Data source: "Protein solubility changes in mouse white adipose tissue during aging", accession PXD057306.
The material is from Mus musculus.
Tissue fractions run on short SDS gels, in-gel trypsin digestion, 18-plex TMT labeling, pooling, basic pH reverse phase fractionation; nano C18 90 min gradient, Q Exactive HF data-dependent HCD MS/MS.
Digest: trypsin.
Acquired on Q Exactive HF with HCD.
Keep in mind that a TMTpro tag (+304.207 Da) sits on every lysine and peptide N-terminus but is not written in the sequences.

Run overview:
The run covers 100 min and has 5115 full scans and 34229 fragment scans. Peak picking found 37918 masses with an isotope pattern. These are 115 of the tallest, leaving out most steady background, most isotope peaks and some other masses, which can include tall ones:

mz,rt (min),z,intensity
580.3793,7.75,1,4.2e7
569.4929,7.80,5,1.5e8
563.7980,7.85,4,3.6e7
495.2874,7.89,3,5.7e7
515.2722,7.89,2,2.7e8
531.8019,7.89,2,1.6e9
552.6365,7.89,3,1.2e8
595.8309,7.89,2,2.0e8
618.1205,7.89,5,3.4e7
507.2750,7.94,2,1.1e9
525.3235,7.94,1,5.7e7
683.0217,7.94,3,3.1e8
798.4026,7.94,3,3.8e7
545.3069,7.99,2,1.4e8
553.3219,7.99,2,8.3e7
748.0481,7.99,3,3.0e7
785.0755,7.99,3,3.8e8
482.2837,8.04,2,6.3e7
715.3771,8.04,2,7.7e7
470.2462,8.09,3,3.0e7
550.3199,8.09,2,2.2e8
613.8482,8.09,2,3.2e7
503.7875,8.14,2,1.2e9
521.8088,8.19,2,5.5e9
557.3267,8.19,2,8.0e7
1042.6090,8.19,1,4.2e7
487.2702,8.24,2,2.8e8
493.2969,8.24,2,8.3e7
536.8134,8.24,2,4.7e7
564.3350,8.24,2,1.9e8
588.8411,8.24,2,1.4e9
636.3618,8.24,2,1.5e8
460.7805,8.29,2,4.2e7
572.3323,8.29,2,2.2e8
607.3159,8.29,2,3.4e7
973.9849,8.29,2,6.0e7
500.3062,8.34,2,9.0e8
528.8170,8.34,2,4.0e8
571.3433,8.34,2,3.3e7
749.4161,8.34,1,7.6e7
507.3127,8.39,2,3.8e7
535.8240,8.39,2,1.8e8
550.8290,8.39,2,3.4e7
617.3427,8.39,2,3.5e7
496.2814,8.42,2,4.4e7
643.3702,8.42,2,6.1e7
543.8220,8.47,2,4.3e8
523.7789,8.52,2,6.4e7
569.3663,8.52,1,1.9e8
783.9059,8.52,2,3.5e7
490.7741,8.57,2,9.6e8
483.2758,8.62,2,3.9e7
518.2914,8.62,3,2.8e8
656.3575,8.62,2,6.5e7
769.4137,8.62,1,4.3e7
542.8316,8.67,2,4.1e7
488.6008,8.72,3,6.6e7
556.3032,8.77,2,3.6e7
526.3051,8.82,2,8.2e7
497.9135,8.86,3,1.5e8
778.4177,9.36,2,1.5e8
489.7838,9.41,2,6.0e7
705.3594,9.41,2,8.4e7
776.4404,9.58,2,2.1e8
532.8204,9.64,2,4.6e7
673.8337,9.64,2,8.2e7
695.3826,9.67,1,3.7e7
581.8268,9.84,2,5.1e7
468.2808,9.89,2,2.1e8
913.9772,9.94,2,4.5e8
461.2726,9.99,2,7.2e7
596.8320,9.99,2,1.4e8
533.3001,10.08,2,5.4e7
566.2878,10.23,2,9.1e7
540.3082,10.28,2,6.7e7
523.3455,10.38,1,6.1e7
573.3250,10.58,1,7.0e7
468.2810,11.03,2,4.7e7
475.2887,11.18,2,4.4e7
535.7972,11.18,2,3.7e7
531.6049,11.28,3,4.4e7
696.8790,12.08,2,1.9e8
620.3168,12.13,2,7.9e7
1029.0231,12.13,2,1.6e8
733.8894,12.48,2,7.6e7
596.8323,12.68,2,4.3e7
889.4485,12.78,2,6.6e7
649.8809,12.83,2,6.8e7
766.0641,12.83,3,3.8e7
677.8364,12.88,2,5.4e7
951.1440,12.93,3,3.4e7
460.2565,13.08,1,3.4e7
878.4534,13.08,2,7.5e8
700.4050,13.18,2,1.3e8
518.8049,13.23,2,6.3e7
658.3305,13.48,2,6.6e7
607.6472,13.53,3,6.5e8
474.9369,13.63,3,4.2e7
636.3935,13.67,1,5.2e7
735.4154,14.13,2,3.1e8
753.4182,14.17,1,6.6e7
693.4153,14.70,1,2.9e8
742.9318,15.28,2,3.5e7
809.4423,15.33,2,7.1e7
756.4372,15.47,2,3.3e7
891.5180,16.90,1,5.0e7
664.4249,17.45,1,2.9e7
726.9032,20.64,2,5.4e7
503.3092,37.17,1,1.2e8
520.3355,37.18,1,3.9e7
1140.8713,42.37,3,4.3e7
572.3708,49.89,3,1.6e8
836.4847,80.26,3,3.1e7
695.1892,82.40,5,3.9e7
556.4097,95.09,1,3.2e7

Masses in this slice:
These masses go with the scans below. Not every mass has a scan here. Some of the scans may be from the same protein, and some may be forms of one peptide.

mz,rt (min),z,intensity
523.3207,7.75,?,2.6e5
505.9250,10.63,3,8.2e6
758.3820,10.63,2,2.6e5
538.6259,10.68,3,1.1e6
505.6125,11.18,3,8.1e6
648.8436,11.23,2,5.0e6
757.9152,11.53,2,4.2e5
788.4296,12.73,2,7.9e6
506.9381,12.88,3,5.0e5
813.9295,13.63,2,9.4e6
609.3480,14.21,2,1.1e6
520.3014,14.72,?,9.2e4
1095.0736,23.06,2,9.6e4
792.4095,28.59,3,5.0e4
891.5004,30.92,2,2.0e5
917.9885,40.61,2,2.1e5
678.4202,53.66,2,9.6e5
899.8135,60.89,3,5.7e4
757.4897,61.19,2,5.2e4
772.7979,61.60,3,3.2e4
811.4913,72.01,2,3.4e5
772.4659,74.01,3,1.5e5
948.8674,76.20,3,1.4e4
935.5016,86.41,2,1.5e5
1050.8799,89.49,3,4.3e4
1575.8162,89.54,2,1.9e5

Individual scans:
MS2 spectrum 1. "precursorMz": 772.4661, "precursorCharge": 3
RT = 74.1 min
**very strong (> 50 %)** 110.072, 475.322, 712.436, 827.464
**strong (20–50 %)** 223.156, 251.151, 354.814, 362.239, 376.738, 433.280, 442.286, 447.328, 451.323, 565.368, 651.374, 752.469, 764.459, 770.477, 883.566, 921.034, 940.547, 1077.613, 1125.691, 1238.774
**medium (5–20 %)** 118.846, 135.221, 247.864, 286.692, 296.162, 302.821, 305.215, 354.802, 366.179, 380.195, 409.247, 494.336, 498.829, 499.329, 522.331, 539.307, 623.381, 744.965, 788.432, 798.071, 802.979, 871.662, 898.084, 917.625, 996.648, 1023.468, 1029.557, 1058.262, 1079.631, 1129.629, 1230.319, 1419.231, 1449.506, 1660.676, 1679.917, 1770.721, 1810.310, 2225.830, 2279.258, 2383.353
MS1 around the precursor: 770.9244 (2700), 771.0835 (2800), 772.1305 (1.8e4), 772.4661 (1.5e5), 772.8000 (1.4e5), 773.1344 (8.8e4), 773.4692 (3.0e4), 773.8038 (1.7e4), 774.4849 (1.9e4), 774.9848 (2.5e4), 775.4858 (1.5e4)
Fragment matches:
y1 +K: 451.323
y2 +N: 565.368
y3 +F: 712.436
y4 +D: 827.464
y5 +L: 940.547
y6 +H: 1077.613
y6++: 539.307
y13++: 921.034
b1 +G: 362.239
b2 +L: 475.322
b5 +PPT: 770.477
b6 +L: 883.566
b7 +L: 996.648
b8 +E: 1125.691
b9 +L: 1238.774
b11++ +HL: 744.965
y10-H2O++: 764.459
b5-H2O: 752.469
a2: 447.328
int(LH-CO): 223.156
int(LH): 251.151
int(PPT): 296.162
int(HLD): 366.179
int(ELH): 380.195
int(LPPT): 409.247
int(PPTLL): 522.331
int(PPTLLE): 651.374
imm H: 110.072
intact tag: 305.215
Interpretation: GLPPTLLELHLDFNK
Estimated confidence: 99%
Source protein: Asporin (Aspn, Q99MQ4)

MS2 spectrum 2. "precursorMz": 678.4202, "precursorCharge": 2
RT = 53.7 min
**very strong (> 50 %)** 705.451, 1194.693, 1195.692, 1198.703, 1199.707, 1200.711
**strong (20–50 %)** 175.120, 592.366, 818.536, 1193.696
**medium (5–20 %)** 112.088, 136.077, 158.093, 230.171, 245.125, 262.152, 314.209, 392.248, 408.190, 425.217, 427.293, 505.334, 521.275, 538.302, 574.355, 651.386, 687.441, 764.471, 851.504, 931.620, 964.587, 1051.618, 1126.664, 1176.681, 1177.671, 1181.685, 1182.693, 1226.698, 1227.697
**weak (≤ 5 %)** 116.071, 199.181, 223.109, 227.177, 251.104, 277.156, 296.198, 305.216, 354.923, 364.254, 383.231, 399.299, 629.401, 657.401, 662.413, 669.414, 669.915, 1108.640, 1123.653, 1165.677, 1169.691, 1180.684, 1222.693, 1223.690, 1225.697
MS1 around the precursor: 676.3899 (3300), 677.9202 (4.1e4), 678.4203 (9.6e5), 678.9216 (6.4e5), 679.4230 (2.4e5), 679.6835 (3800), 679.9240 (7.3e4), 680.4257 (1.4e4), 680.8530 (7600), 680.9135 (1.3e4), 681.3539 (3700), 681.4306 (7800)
Fragment matches:
y1 +R: 175.120
y2 +S: 262.152
y3 +Y: 425.217
y4 +L: 538.302
y5 +I: 651.386
y6 +L: 764.471
y7 +S: 851.504
y8 +L: 964.587
b1 +S: 392.248
b2 +L: 505.334
b3 +S: 592.366
b4 +L: 705.451
b5 +I: 818.536
b6 +L: 931.620
y1-NH3: 158.093
y2-NH3: 245.125
y3-NH3: 408.190
y4-NH3: 521.275
b3-H2O: 574.355
b4-H2O: 687.441
a1: 364.254
prec-H2O++: 669.414
int(LSL-H2O): 296.198
int(LSL): 314.209
int(LSLI): 427.293
imm R-NH3: 112.088
imm Y: 136.077
intact tag: 305.216
prec-H2O++ isotope: 669.915
Interpretation: SLSLILYSR
Estimated confidence: 99%
Source protein: Vitamin D-binding protein (Gc, P21614)

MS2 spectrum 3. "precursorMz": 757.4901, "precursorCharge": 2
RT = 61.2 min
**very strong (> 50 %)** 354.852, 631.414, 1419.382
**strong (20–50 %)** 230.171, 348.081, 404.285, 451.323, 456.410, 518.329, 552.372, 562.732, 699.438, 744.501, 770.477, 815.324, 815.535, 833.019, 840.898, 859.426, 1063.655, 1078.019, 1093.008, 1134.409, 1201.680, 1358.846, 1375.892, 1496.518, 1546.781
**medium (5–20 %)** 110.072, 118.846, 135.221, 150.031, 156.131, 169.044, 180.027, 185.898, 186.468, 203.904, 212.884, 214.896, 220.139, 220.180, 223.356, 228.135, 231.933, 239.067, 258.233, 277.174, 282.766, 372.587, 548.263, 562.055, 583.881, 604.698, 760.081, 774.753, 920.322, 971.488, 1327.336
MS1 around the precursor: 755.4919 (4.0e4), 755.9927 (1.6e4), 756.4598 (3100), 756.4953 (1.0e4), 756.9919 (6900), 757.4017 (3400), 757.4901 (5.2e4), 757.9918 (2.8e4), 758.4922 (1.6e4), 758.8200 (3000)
Fragment matches:
y1 +K: 451.323
y2 +T: 552.372
y3 +F: 699.438
y4 +A: 770.477
b1 +V: 404.285
b3 +GG: 518.329
b4 +L: 631.414
b5 +L: 744.501
b6 +A: 815.535
b8 +FT: 1063.655
int(GGL): 228.135
Interpretation: VGGLLAFTK
Estimated confidence: 99%
Source protein: DNA polymerase delta catalytic subunit (Pold1, P52431)

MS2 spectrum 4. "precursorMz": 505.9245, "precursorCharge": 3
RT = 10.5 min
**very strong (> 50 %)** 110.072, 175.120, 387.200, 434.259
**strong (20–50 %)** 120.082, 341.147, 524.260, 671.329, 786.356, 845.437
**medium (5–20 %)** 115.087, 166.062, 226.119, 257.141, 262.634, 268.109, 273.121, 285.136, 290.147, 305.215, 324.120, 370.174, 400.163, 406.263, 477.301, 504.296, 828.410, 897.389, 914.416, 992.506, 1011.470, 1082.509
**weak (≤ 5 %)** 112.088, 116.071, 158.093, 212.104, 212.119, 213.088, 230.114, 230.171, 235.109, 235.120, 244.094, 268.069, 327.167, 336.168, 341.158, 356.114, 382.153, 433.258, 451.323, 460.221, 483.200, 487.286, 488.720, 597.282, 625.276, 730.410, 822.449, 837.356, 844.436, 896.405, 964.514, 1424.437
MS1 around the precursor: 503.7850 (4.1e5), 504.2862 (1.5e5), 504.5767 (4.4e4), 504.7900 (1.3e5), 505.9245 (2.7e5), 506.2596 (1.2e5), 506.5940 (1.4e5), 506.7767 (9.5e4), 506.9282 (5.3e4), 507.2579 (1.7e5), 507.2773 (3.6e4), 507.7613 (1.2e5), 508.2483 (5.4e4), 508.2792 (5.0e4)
Fragment matches:
y1 +R: 175.120
y2 +D: 290.147
y3 +P: 387.200
y4 +H: 524.260
y4++: 262.634
y5 +F: 671.329
y5++: 336.168
y6 +D: 786.356
y7 +Q: 914.416
y8 +P: 1011.470
y9 +A: 1082.509
b1 +E: 434.259
b4 +APQ: 730.410
b5 +D: 845.437
b6 +F: 992.506
y1-NH3: 158.093
y2-NH3: 273.121
y3-NH3: 370.174
y7-H2O: 896.405
y7-NH3: 897.389
b2-H2O: 487.286
b5-NH3: 828.410
a1: 406.263
a2: 477.301
a6: 964.514
int(PD): 213.088
int(PQ): 226.119
int(HP): 235.120
int(QD): 244.094
int(FH-CO): 257.141
int(FH): 285.136
int(PQD): 341.147
int(DFH): 400.163
int(PQDFH): 625.276
imm H: 110.072
imm R-NH3: 112.088
imm F: 120.082
intact tag: 305.215
Interpretation: EAPQDFHPDR
Estimated confidence: 99%
Source protein: Filamin-A (Flna, Q8BTM8)

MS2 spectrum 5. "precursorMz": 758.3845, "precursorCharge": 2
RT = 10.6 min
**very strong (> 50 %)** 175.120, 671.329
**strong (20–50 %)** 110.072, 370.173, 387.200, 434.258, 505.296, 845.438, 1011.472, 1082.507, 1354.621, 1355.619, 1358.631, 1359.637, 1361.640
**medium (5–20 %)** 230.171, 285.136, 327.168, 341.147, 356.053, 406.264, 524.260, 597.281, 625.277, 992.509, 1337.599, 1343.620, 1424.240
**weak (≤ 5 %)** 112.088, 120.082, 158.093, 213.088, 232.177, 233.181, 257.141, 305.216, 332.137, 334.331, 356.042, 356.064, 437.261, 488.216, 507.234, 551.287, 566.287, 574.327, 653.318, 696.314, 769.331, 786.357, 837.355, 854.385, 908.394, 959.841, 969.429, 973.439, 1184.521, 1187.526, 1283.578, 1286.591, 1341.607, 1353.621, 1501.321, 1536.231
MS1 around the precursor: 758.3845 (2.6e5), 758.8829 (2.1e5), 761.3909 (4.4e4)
Same neutral mass as scan 4, at another charge and at about the same time. Recurring here: scan 4's b6, y1, y3, y4, y5, y6, y8 and y9.
Fragment matches:
y1 +R: 175.120
y3 +PD: 387.200
y4 +H: 524.260
y5 +F: 671.329
y6 +D: 786.357
y8 +PQ: 1011.472
y9 +A: 1082.507
b1 +E: 434.258
b2 +A: 505.296
b5 +PQD: 845.438
b6 +F: 992.509
y1-NH3: 158.093
y3-NH3: 370.173
y4-NH3: 507.234
y5-H2O: 653.318
y6-NH3: 769.331
a1: 406.264
int(PD): 213.088
int(FH-CO): 257.141
int(FH): 285.136
int(PQD): 341.147
int(PQDF): 488.216
int(PQDFH): 625.277
imm H: 110.072
imm R-NH3: 112.088
imm F: 120.082
intact tag: 305.216
Interpretation: EAPQDFHPDR
Estimated confidence: 99%
Source protein: Filamin-A (Flna, Q8BTM8)

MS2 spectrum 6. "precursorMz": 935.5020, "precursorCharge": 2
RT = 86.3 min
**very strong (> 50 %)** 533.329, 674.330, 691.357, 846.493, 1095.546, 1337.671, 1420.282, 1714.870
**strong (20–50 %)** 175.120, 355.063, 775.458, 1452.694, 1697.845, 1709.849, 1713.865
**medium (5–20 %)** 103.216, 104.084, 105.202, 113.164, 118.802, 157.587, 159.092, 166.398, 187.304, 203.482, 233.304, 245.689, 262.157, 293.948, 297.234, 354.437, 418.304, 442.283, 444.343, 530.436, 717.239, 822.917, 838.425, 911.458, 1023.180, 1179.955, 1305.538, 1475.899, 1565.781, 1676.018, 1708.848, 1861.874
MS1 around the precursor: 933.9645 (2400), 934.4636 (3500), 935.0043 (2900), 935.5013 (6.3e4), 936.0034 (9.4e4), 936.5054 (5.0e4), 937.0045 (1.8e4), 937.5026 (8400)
Fragment matches:
y1 +R: 175.120
y7: 691.357
y8 +F: 838.425
y10 +AW: 1095.546
y12 +LE: 1337.671
y13 +D: 1452.694
b1 +L: 418.304
b2 +D: 533.329
b4 +LE: 775.458
b5 +A: 846.493
y7-NH3: 674.330
imm W: 159.092
Interpretation: LDLEAWFPGSGAFR
Estimated confidence: 99%
Source protein: Serine--tRNA ligase, cytoplasmic (Sars1, P26638)

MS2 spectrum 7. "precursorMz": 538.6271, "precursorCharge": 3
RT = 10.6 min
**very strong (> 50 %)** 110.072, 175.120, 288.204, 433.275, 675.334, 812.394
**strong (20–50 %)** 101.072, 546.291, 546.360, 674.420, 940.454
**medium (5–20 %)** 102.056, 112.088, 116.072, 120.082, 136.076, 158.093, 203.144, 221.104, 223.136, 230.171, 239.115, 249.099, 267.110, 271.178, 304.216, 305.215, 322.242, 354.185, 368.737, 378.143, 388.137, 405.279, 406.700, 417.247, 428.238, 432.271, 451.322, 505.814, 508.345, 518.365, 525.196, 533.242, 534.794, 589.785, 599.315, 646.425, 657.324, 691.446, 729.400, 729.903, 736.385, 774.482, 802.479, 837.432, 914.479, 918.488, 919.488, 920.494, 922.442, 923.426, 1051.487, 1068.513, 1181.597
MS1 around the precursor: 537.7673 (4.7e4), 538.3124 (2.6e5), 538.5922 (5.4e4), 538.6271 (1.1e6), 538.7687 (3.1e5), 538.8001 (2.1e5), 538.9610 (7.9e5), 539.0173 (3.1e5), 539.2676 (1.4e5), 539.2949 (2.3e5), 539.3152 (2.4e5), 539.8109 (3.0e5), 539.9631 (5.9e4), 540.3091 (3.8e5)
Fragment matches:
y1 +R: 175.120
y2 +L: 288.204
y3 +E: 417.247
y4 +E: 546.291
y5 +E: 675.334
y6 +H: 812.394
y6++: 406.700
y7 +Q: 940.454
y8 +Q: 1068.513
y9 +L: 1181.597
b1 +Q: 433.275
b2 +L: 546.360
b3 +Q: 674.420
b4 +Q: 802.479
b6++ +HE: 534.794
b7++ +E: 599.315
y1-NH3: 158.093
y2-NH3: 271.178
y5-H2O: 657.324
y7-H2O: 922.442
y7-NH3: 923.426
y8-NH3: 1051.487
a1: 405.279
a2: 518.365
a3: 646.425
a4: 774.482
int(HE-CO): 239.115
int(HE-H2O): 249.099
int(HE): 267.110
int(EEE): 388.137
int(HEEE): 525.196
imm Q: 101.072
imm E: 102.056
imm H: 110.072
imm R-NH3: 112.088
intact tag: 305.215
Interpretation: QLQQHEEELR
Estimated confidence: 99%
Source protein: Small ribosomal subunit protein mS31 (Mrps31, Q61733)

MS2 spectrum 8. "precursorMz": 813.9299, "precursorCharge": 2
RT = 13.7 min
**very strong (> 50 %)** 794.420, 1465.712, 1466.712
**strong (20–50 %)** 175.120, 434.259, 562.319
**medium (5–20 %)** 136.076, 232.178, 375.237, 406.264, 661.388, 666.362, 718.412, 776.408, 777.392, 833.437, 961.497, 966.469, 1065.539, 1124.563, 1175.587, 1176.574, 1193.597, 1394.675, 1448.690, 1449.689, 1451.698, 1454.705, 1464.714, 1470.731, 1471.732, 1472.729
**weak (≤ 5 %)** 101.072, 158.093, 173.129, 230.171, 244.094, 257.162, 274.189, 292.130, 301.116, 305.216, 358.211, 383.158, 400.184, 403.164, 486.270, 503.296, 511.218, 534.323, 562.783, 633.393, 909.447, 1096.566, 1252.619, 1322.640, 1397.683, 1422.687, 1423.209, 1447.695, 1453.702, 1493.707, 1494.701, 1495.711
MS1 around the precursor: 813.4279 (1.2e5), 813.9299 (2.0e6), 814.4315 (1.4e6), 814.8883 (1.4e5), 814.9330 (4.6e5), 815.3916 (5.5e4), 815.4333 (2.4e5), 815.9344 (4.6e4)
Fragment matches:
y1 +R: 175.120
y2 +V: 274.189
y3 +T: 375.237
y4 +Q: 503.296
y5 +Y: 666.362
y6 +Q: 794.420
y7 +D: 909.447
y8 +G: 966.469
y9 +V: 1065.539
y10 +Q: 1193.597
b1 +E: 434.259
b2 +Q: 562.319
b3 +V: 661.388
b4 +G: 718.412
b5 +D: 833.437
b6 +Q: 961.497
b7 +Y: 1124.563
b8 +Q: 1252.619
y1-NH3: 158.093
y2-NH3: 257.162
y3-NH3: 358.211
y4-NH3: 486.270
y6-H2O: 776.408
y6-NH3: 777.392
y10-H2O: 1175.587
y10-NH3: 1176.574
a1: 406.264
a2: 534.323
a3: 633.393
a7: 1096.566
int(DQ): 244.094
int(QY): 292.130
int(GDQ): 301.116
int(QVGD): 400.184
imm Q: 101.072
imm Y: 136.076
intact tag: 305.216
Interpretation: EQVGDQYQTVR
Estimated confidence: 99%
Source protein: Laminin subunit beta-2 (Lamb2, Q61292)

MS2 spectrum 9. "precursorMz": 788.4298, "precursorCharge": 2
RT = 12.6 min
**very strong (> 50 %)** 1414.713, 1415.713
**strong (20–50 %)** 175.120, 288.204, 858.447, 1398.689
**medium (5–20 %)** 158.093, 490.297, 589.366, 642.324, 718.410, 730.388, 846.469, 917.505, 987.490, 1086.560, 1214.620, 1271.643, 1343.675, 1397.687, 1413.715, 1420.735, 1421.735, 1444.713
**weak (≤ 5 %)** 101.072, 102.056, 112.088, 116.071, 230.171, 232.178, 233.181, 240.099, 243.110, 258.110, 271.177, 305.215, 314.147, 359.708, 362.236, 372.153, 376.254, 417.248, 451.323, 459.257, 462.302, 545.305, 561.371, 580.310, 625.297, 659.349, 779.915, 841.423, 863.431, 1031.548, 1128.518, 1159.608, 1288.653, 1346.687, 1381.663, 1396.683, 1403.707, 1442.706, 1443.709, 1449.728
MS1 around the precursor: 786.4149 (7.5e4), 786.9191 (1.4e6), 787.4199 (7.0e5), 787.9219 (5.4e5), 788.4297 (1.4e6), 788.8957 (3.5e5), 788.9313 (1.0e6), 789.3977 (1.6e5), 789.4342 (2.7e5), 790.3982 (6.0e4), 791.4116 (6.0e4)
Fragment matches:
y1 +R: 175.120
y2 +L: 288.204
y3 +E: 417.248
y4 +Q: 545.305
y5 +N: 659.349
y6 +A: 730.388
y7 +Q: 858.447
y8 +E: 987.490
y9 +V: 1086.560
y10 +Q: 1214.620
b1 +G: 362.236
b2 +Q: 490.297
b3 +V: 589.366
b4 +E: 718.410
b5 +Q: 846.469
b6 +A: 917.505
b7 +N: 1031.548
b8 +Q: 1159.608
b9 +E: 1288.653
y1-NH3: 158.093
y2-NH3: 271.177
y5-NH3: 642.324
y7-NH3: 841.423
a2: 462.302
a3: 561.371
prec-NH3++: 779.915
int(QAN): 314.147
int(NQE): 372.153
imm Q: 101.072
imm E: 102.056
imm R-NH3: 112.088
intact tag: 305.215
Interpretation: GQVEQANQELR
Estimated confidence: 99%
Source protein: Laminin subunit beta-2 (Lamb2, Q61292)

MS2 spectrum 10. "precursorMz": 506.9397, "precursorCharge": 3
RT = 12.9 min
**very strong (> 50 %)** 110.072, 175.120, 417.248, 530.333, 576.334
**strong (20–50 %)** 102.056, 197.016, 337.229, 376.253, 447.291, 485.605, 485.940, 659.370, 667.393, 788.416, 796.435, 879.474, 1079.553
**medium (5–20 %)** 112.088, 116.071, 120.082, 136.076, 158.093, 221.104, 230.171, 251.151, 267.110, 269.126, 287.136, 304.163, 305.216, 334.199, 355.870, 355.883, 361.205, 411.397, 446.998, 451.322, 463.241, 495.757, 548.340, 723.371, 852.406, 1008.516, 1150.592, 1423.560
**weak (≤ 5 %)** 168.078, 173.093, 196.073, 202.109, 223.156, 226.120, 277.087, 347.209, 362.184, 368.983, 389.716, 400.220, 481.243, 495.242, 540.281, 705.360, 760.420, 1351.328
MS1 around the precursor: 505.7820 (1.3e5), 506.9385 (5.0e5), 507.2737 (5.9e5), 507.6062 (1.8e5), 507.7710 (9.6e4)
Fragment matches:
y1 +R: 175.120
y2 +E: 304.163
y3 +L: 417.248
y4 +L: 530.333
y5 +H: 667.393
y5++: 334.199
y6 +E: 796.435
b1 +A: 376.253
b2 +A: 447.291
b3 +E: 576.334
b4 +M[Oxidation]: 723.371
b5 +E: 852.406
b6++ +H: 495.242
y1-NH3: 158.093
y2-NH3: 287.136
y3-NH3: 400.220
y6-H2O++: 389.716
y7-CH4SO: 879.474
y8-CH4SO: 1008.516
y9-CH4SO: 1079.553
b4-CH4SO: 659.370
b4-H2O: 705.360
b5-CH4SO: 788.416
a3: 548.340
prec-CH4SO+++: 485.605
int(HL-CO): 223.156
int(HL): 251.151
int(EH): 267.110
int(EM[Oxidation]): 277.087
imm E: 102.056
imm H: 110.072
imm R-NH3: 112.088
intact tag: 305.216
prec-CH4SO+++ isotope: 485.940
Interpretation: AAEM[Oxidation]EHLLER
Estimated confidence: 99%
Source protein: E3 ubiquitin-protein ligase synoviolin (Syvn1, Q9DBY1)

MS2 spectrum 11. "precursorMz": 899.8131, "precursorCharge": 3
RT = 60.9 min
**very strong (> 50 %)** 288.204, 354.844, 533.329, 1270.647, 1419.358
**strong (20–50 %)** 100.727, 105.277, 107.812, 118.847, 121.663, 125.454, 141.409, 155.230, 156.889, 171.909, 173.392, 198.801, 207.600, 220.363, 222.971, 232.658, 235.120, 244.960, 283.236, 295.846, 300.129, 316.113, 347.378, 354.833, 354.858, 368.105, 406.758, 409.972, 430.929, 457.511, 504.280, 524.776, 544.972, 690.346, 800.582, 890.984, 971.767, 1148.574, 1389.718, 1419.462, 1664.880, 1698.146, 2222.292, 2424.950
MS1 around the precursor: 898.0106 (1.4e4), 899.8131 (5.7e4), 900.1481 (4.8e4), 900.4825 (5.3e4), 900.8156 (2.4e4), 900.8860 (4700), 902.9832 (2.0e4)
Fragment matches:
y2 +IR: 288.204
y4 +SE: 504.280
y6 +GE: 690.346
y12: 1664.880
b2 +LD: 533.329
b7: 1148.574
b10++ +AEK: 890.984
Interpretation: LDEELEDAEKNLGESEIR
Estimated confidence: 90%
Source protein: 26S proteasome non-ATPase regulatory subunit 6 (Psmd6, Q99JI4)

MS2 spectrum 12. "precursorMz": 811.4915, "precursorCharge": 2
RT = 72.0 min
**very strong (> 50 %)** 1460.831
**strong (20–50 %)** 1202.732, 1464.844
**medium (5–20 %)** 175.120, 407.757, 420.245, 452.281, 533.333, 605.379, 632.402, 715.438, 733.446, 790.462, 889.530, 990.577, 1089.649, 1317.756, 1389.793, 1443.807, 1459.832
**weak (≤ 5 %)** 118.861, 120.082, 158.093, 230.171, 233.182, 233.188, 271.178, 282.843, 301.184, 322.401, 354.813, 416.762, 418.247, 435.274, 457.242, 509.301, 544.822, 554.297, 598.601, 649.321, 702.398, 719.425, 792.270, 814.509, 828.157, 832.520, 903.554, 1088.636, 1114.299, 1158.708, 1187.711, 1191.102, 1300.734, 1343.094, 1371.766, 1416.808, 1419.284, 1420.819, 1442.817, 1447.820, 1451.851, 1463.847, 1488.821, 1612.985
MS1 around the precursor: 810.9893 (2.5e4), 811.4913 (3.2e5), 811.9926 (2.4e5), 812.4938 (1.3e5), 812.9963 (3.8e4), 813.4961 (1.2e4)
Fragment matches:
y1 +R: 175.120
y3 +FL: 435.274
y5 +AV: 605.379
y6 +N: 719.425
y7 +A: 790.462
y8 +V: 889.530
y9 +T: 990.577
y10 +V: 1089.649
y11 +I: 1202.732
b1 +D: 420.245
b2 +I: 533.333
b3 +V: 632.402
b4 +T: 733.446
b5 +V: 832.520
b6 +A: 903.554
b8 +NA: 1088.636
b9 +V: 1187.711
y1-NH3: 158.093
y2-NH3: 271.178
y3-NH3: 418.247
y6-NH3: 702.398
b4-H2O: 715.438
b5-H2O: 814.509
b10-NH3: 1317.756
imm F: 120.082
Interpretation: DIVTVANAVFLR
Estimated confidence: 99%
Source protein: Glia-derived nexin (Serpine2, Q07235)

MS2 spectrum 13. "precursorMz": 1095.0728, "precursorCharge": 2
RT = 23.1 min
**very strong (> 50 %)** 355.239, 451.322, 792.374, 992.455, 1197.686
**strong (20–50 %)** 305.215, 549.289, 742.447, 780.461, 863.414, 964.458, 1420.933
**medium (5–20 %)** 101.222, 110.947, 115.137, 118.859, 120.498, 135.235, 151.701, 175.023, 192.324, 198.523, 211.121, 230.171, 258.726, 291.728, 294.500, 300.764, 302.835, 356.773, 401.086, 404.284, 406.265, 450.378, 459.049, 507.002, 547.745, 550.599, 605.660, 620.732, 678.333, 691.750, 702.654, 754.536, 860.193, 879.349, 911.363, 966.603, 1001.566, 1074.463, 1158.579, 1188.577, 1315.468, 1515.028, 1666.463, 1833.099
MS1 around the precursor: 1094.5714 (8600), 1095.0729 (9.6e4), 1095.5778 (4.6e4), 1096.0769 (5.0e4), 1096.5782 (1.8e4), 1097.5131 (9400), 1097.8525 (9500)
Fragment matches:
y1 +K: 451.322
y3 +YQ: 742.447
y6 +GTT: 1001.566
y8 +PV: 1197.686
b2 +ED: 549.289
b3 +E: 678.333
b4 +N: 792.374
b5 +A: 863.414
b6 +E: 992.455
b8 +PV: 1188.577
a1: 406.265
a6: 964.458
intact tag: 305.215
Interpretation: EDENAEPVGTTYQK
Estimated confidence: 99%
Source protein: Drebrin (Dbn1, Q9QXS6)

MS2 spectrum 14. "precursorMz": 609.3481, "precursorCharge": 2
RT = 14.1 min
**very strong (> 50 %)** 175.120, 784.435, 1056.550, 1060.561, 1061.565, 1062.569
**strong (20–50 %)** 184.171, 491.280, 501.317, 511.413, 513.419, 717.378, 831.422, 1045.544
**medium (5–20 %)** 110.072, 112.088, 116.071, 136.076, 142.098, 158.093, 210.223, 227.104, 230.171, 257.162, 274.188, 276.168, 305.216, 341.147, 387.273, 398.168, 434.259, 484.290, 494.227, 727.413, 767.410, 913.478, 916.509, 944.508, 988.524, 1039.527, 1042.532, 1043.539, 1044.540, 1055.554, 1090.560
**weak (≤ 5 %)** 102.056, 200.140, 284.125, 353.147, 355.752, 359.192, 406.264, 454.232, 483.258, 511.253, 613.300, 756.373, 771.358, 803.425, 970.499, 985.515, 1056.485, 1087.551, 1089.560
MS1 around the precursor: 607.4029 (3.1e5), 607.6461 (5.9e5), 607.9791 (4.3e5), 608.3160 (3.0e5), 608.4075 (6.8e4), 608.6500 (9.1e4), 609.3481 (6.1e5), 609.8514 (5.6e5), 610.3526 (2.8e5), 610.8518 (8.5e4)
Fragment matches:
y1 +R: 175.120
y2 +V: 274.188
y3 +I: 387.273
y4 +N: 501.317
y6 +PE: 727.413
y7 +G: 784.435
b1 +E: 434.259
b2 +G: 491.280
b4 +PE: 717.378
b5 +N: 831.422
b6 +I: 944.508
y1-NH3: 158.093
y2-NH3: 257.162
y4-NH3: 484.290
y7-NH3: 767.410
a1: 406.264
a5: 803.425
a6: 916.509
int(GPE): 284.125
int(PEN): 341.147
int(GPEN): 398.168
int(PENI): 454.232
imm E: 102.056
imm R-NH3: 112.088
intact tag: 305.216
Interpretation: EGPENIVR
Estimated confidence: 99%
Source protein: Tether containing UBX domain for GLUT4 (Aspscr1, Q8VBT9)

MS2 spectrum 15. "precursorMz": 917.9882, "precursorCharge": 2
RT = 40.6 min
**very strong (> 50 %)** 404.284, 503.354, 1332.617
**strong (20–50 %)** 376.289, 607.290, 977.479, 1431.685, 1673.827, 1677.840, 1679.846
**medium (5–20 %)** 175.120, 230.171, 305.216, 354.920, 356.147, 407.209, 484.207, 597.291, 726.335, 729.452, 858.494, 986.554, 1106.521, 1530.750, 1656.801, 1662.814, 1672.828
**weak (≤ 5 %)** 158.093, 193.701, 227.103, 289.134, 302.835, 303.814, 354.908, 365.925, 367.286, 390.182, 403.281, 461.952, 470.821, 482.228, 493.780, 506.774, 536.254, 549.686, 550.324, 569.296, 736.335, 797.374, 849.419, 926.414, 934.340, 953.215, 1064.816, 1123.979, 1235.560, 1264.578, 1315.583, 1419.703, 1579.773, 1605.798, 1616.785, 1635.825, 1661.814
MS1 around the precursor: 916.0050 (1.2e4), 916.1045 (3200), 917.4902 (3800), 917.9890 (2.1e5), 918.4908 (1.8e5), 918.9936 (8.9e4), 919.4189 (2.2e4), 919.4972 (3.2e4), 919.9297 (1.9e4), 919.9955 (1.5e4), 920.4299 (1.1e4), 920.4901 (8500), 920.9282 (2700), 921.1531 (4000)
Fragment matches:
y1 +R: 175.120
y3 +TM: 407.209
y4 +E: 536.254
y5 +A: 607.290
y6 +E: 736.335
y7 +L: 849.419
y8 +Q: 977.479
y9 +E: 1106.521
y10 +E: 1235.560
y11 +P: 1332.617
y12 +V: 1431.685
b1 +V: 404.284
b2 +V: 503.354
b4 +PE: 729.452
b5 +E: 858.494
b6 +Q: 986.554
y1-NH3: 158.093
y2-NH3: 289.134
y3-NH3: 390.182
y11-NH3: 1315.583
a1: 376.289
int(PE): 227.103
int(PEE): 356.147
int(PEEQ): 484.207
int(PEEQL): 597.291
int(PEEQLE): 726.335
intact tag: 305.216
Interpretation: VVPEEQLEAETMR
Estimated confidence: 99%
Source protein: Enoyl-CoA hydratase domain-containing protein 3, mitochondrial (Echdc3, Q9D7J9)

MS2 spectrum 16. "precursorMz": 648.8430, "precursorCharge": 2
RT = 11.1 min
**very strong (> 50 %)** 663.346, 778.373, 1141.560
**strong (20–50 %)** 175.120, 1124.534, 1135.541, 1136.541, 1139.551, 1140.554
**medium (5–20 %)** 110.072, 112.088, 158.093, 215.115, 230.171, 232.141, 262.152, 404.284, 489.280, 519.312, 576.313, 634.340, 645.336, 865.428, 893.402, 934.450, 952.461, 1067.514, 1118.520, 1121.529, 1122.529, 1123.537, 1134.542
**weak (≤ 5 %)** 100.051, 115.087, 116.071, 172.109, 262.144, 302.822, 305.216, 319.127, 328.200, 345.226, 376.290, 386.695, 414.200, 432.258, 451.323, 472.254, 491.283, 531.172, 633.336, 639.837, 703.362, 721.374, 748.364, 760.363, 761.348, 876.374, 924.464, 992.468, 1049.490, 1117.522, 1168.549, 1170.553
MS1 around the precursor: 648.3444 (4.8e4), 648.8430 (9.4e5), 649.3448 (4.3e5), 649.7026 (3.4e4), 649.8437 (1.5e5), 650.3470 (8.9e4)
Fragment matches:
y1 +R: 175.120
y2 +G: 232.141
y3 +I: 345.226
y4 +S: 432.258
y5 +G: 489.280
y6 +S: 576.313
y7 +S: 663.346
y8 +D: 778.373
y9 +D: 893.402
b1 +V: 404.284
b2 +D: 519.312
b3 +D: 634.340
b4 +S: 721.374
b6 +SG: 865.428
b7 +S: 952.461
y1-NH3: 158.093
y2-NH3: 215.115
y3-NH3: 328.200
y5-NH3: 472.254
y7-H2O: 645.336
y8-H2O: 760.363
y8-NH3: 761.348
y9-NH3: 876.374
b4-H2O: 703.362
b7-H2O: 934.450
a1: 376.290
a7: 924.464
prec-H2O++: 639.837
int(SSGS): 319.127
imm R-NH3: 112.088
intact tag: 305.216
Interpretation: VDDSSGSIGR
Estimated confidence: 99%
Source protein: Glycine--tRNA ligase (Gars1, Q9CZD3)

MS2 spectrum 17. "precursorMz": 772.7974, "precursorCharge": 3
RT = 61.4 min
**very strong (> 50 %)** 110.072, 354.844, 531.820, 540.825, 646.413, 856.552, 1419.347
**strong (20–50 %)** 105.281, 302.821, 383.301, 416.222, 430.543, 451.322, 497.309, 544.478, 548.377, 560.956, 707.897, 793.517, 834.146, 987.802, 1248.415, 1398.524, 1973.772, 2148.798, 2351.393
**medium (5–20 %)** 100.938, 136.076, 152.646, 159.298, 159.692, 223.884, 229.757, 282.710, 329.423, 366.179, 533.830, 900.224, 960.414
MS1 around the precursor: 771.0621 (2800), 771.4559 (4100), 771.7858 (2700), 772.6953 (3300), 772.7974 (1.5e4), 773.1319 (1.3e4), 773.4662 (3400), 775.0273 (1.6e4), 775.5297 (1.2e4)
Fragment matches:
y1 +K: 451.322
y2++ +L: 282.710
y4 +TQ: 793.517
b3 +IEV: 646.413
b5 +PL: 856.552
b6++ +H: 497.309
b7++ +S: 540.825
b7-H2O++: 531.820
imm H: 110.072
Interpretation: IEVPLHSLMAQTQLK
Estimated confidence: 99%
Source protein: Heat shock protein 105 kDa (Hsph1, Q61699)

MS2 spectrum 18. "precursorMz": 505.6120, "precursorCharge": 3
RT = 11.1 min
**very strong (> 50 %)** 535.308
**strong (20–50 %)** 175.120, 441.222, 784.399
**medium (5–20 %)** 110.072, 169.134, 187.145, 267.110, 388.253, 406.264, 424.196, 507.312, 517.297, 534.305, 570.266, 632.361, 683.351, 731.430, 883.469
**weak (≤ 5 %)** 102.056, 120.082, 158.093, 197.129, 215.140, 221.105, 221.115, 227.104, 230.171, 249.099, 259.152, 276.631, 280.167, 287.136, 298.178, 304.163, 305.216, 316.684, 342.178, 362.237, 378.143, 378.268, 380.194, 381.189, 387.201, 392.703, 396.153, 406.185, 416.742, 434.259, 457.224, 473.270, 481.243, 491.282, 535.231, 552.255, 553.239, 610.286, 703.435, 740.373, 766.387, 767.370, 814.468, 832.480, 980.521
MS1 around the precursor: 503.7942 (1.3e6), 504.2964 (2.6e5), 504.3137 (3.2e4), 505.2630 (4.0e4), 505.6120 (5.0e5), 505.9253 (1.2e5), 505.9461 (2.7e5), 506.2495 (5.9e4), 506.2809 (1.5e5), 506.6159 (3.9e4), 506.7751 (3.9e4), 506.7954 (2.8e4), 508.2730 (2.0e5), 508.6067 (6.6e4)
Fragment matches:
y1 +R: 175.120
y2 +E: 304.163
y3 +H: 441.222
y3++: 221.115
y4 +E: 570.266
y5 +L: 683.351
y5++: 342.178
y6 +T: 784.399
y6++: 392.703
y7 +V: 883.469
y8 +P: 980.521
b1 +T: 406.264
b2 +E: 535.308
b3 +P: 632.361
b4 +V: 731.430
b5 +T: 832.480
y1-NH3: 158.093
y2-NH3: 287.136
y3-NH3: 424.196
y4-H2O: 552.255
y4-NH3: 553.239
y4-H2O++: 276.631
y6-H2O: 766.387
y6-NH3: 767.370
b2-H2O: 517.297
b5-H2O: 814.468
a1: 378.268
a2: 507.312
a4: 703.435
int(PV-CO): 169.134
int(TL-CO): 187.145
int(PV): 197.129
int(TL): 215.140
int(EP): 227.104
int(EH-H2O): 249.099
int(EH): 267.110
int(PVT-H2O): 280.167
int(PVT): 298.178
int(EHE-H2O): 378.143
int(LEH): 380.194
int(EHE): 396.153
int(TLEH): 481.243
imm E: 102.056
imm H: 110.072
intact tag: 305.216
Interpretation: TEPVTLEHER
Estimated confidence: 99%
Source protein: Lysophosphatidylserine lipase ABHD12 (Abhd12, Q99LR1)

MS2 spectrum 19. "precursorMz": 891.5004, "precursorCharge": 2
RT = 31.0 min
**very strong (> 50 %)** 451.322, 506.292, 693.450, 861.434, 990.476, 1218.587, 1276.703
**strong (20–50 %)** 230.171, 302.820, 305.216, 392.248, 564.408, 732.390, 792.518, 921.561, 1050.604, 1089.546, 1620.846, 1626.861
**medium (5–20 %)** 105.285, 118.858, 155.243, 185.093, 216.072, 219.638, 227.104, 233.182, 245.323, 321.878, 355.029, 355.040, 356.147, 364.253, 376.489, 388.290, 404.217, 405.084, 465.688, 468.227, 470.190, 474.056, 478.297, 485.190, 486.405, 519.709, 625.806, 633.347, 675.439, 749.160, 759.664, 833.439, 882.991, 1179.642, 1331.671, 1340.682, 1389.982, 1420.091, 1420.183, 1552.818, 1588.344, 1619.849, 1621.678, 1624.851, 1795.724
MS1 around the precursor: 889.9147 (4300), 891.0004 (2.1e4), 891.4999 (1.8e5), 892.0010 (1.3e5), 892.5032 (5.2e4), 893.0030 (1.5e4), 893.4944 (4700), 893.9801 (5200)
Fragment matches:
y1 +K: 451.322
y2 +L: 564.408
y3 +E: 693.450
y4 +V: 792.518
y5 +E: 921.561
y6 +E: 1050.604
y7 +E: 1179.642
y8 +P: 1276.703
b1 +S: 392.248
b2 +N: 506.292
b4 +PE: 732.390
b5 +E: 861.434
b6 +E: 990.476
b7 +V: 1089.546
b8 +E: 1218.587
b9 +L: 1331.671
y3-H2O: 675.439
a1: 364.253
a2: 478.297
a5: 833.439
prec-NH3++: 882.991
int(PE): 227.104
int(PEE): 356.147
int(NPEE): 470.190
int(PEEE): 485.190
intact tag: 305.216
Interpretation: SNPEEEVELK
Estimated confidence: 99%
Source protein: BAG family molecular chaperone regulator 1 (Bag1, Q60739)

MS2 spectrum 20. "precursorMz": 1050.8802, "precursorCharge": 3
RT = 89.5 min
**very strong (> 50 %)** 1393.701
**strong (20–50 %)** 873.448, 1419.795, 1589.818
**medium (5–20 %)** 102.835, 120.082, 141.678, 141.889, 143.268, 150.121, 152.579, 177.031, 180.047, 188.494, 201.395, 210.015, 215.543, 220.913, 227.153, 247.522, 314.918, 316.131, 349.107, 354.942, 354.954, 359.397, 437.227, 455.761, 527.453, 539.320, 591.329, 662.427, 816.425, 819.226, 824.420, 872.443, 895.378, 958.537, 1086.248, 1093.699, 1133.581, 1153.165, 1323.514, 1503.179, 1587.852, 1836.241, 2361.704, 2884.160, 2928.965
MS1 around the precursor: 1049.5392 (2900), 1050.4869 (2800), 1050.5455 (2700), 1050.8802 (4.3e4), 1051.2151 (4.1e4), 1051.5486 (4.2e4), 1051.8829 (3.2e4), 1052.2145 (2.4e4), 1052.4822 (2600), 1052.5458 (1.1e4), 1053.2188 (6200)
Fragment matches:
y5: 591.329
y9: 1133.581
y11 +PY: 1393.701
y13 +PV: 1589.818
b2 +AY: 539.320
b4 +YN: 816.425
b5 +G: 873.448
imm F: 120.082
Interpretation: AYYNGISLFNNPVPYWEVQPATFR
Estimated confidence: 90%
Source protein: Biglycan (Bgn, P28653)

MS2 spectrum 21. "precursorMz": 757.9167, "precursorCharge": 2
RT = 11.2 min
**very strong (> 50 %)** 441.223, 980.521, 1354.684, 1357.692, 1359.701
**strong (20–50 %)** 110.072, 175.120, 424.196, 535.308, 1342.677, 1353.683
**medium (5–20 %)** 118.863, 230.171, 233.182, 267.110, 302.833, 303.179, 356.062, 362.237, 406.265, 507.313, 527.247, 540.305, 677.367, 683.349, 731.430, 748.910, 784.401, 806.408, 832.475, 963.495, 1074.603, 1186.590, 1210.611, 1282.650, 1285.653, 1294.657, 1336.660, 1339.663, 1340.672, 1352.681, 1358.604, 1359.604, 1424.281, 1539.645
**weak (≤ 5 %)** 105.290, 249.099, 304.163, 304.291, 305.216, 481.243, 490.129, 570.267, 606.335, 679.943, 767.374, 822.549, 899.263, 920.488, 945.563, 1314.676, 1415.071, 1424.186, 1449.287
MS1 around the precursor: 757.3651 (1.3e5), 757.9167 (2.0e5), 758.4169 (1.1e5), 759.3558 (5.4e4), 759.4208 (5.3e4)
Same neutral mass as scan 18, in a different charge state and at about the same time. Recurring here: scan 18's b5, y1, y2, y3, y4, y5, y6 and y8.
Fragment matches:
y1 +R: 175.120
y2 +E: 304.163
y3 +H: 441.223
y4 +E: 570.267
y5 +L: 683.349
y6 +T: 784.401
y8 +PV: 980.521
b1 +T: 406.265
b2 +E: 535.308
b4 +PV: 731.430
b5 +T: 832.475
b6 +L: 945.563
b7 +E: 1074.603
b8++ +H: 606.335
y3-NH3: 424.196
y6-NH3: 767.374
y8-NH3: 963.495
a2: 507.313
prec-H2O++: 748.910
int(TLEH): 481.243
int(PVTLE): 540.305
int(PVTLEH): 677.367
imm H: 110.072
intact tag: 305.216
Interpretation: TEPVTLEHER
Estimated confidence: 99%
Source protein: Lysophosphatidylserine lipase ABHD12 (Abhd12, Q99LR1)

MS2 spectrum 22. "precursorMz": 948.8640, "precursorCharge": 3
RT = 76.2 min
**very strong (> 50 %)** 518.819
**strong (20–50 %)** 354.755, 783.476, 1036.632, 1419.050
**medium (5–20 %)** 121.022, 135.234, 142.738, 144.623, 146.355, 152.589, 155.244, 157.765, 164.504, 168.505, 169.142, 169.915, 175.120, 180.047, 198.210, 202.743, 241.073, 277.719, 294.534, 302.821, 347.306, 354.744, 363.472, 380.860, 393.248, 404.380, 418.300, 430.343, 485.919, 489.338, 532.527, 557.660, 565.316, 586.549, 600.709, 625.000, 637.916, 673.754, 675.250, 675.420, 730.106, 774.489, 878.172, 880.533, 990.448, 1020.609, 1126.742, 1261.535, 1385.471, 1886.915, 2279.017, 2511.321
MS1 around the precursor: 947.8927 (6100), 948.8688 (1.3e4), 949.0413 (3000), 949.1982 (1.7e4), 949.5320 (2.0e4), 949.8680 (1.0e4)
Fragment matches:
y1 +R: 175.120
y7: 783.476
y9 +PR: 1036.632
y9++: 518.819
b1 +L: 418.300
b2 +A: 489.338
b3 +W: 675.420
b4 +V: 774.489
Interpretation: LAWVGDVFTTTPTDPRPLTSPLR
Estimated confidence: 90%
Source protein: Protein PRRC2A (Prrc2a, Q7TSC1)

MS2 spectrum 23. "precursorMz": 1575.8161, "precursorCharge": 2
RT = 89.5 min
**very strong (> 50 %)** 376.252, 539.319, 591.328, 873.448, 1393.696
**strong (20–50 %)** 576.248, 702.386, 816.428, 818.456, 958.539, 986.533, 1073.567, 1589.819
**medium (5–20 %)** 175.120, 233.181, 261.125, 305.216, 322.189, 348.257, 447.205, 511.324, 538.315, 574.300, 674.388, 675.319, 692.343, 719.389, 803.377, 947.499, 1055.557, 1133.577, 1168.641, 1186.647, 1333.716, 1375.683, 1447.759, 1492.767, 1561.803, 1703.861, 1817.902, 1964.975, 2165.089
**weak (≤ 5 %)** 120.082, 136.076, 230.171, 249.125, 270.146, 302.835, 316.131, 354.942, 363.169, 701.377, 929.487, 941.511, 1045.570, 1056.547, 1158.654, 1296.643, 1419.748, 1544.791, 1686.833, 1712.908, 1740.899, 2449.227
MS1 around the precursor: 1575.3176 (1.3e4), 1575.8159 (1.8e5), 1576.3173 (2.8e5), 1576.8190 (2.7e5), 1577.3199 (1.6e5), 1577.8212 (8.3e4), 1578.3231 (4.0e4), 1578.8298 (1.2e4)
Same neutral mass as scan 20, in a different charge state and at about the same time. The peaks in common include that scan's b2, b4, b5, y5, y9, y11 and y13.
Fragment matches:
y1 +R: 175.120
y2 +F: 322.189
y5 +PAT: 591.328
y6 +Q: 719.389
y7 +V: 818.456
y8 +E: 947.499
y9 +W: 1133.577
y10 +Y: 1296.643
y11 +P: 1393.696
y12 +V: 1492.767
y13 +P: 1589.819
y14 +N: 1703.861
y15 +N: 1817.902
y16 +F: 1964.975
y18 +SL: 2165.089
y21 +NGI: 2449.227
b1 +A: 376.252
b2 +Y: 539.319
b3 +Y: 702.386
b4 +N: 816.428
b5 +G: 873.448
b6 +I: 986.533
b7 +S: 1073.567
b8 +L: 1186.647
b9 +F: 1333.716
b10 +N: 1447.759
b11 +N: 1561.803
y5-NH3: 574.300
y6-H2O: 701.377
y8-H2O: 929.487
y11-H2O: 1375.683
y14-NH3: 1686.833
b7-H2O: 1055.557
b7-NH3: 1056.547
b8-H2O: 1168.641
b11-NH3: 1544.791
b13-NH3: 1740.899
a1: 348.257
a2: 511.324
a3: 674.388
a6: 958.539
a7: 1045.570
a8: 1158.654
int(TF): 249.125
int(PY): 261.125
int(PAT): 270.146
int(WE): 316.131
int(PYW): 447.205
int(PYWE): 576.248
int(PYWEV): 675.319
int(PYWEVQ): 803.377
imm F: 120.082
imm Y: 136.076
intact tag: 305.216
Interpretation: AYYNGISLFNNPVPYWEVQPATFR
Estimated confidence: 99%
Source protein: Biglycan (Bgn, P28653)

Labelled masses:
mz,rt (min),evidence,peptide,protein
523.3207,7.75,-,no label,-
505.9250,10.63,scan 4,EAPQDFHPDR,Flna
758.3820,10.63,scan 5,EAPQDFHPDR,Flna
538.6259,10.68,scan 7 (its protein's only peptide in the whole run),QLQQHEEELR,Mrps31 (rests on one peptide)
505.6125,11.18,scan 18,TEPVTLEHER,Abhd12
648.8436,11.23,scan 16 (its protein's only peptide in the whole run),VDDSSGSIGR,Gars1 (rests on one peptide)
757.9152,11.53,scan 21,TEPVTLEHER,Abhd12
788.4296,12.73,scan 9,GQVEQANQELR,Lamb2
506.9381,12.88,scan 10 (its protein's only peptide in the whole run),AAEM[Oxidation]EHLLER,Syvn1 (rests on one peptide)
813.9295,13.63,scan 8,EQVGDQYQTVR,Lamb2
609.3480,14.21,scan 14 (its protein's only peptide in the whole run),EGPENIVR,Aspscr1 (rests on one peptide)
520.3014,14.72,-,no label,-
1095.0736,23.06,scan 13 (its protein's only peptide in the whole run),EDENAEPVGTTYQK,Dbn1 (rests on one peptide)
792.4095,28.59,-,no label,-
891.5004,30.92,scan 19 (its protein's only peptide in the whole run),SNPEEEVELK,Bag1 (rests on one peptide)
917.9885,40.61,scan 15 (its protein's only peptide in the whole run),VVPEEQLEAETMR,Echdc3 (rests on one peptide)
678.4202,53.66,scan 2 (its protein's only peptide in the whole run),SLSLILYSR,Gc (rests on one peptide)
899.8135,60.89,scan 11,LDEELEDAEKNLGESEIR,Psmd6
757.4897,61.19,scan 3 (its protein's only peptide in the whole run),VGGLLAFTK,Pold1 (rests on one peptide)
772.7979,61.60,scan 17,IEVPLHSLMAQTQLK,Hsph1
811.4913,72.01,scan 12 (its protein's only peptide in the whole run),DIVTVANAVFLR,Serpine2 (rests on one peptide)
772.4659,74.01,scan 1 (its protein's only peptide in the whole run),GLPPTLLELHLDFNK,Aspn (rests on one peptide)
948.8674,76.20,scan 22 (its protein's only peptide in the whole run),LAWVGDVFTTTPTDPRPLTSPLR,Prrc2a (rests on one peptide)
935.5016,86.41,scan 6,LDLEAWFPGSGAFR,Sars1
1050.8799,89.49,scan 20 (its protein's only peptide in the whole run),AYYNGISLFNNPVPYWEVQPATFR,Bgn (rests on one peptide)
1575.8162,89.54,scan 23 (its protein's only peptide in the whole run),AYYNGISLFNNPVPYWEVQPATFR,Bgn (rests on one peptide)

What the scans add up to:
- Scans 8 and 9: 2 peptides of Laminin subunit beta-2 (Lamb2, Q61292). These scans cover residues 1504-1514 and 1705-1715 of its 1799 residues.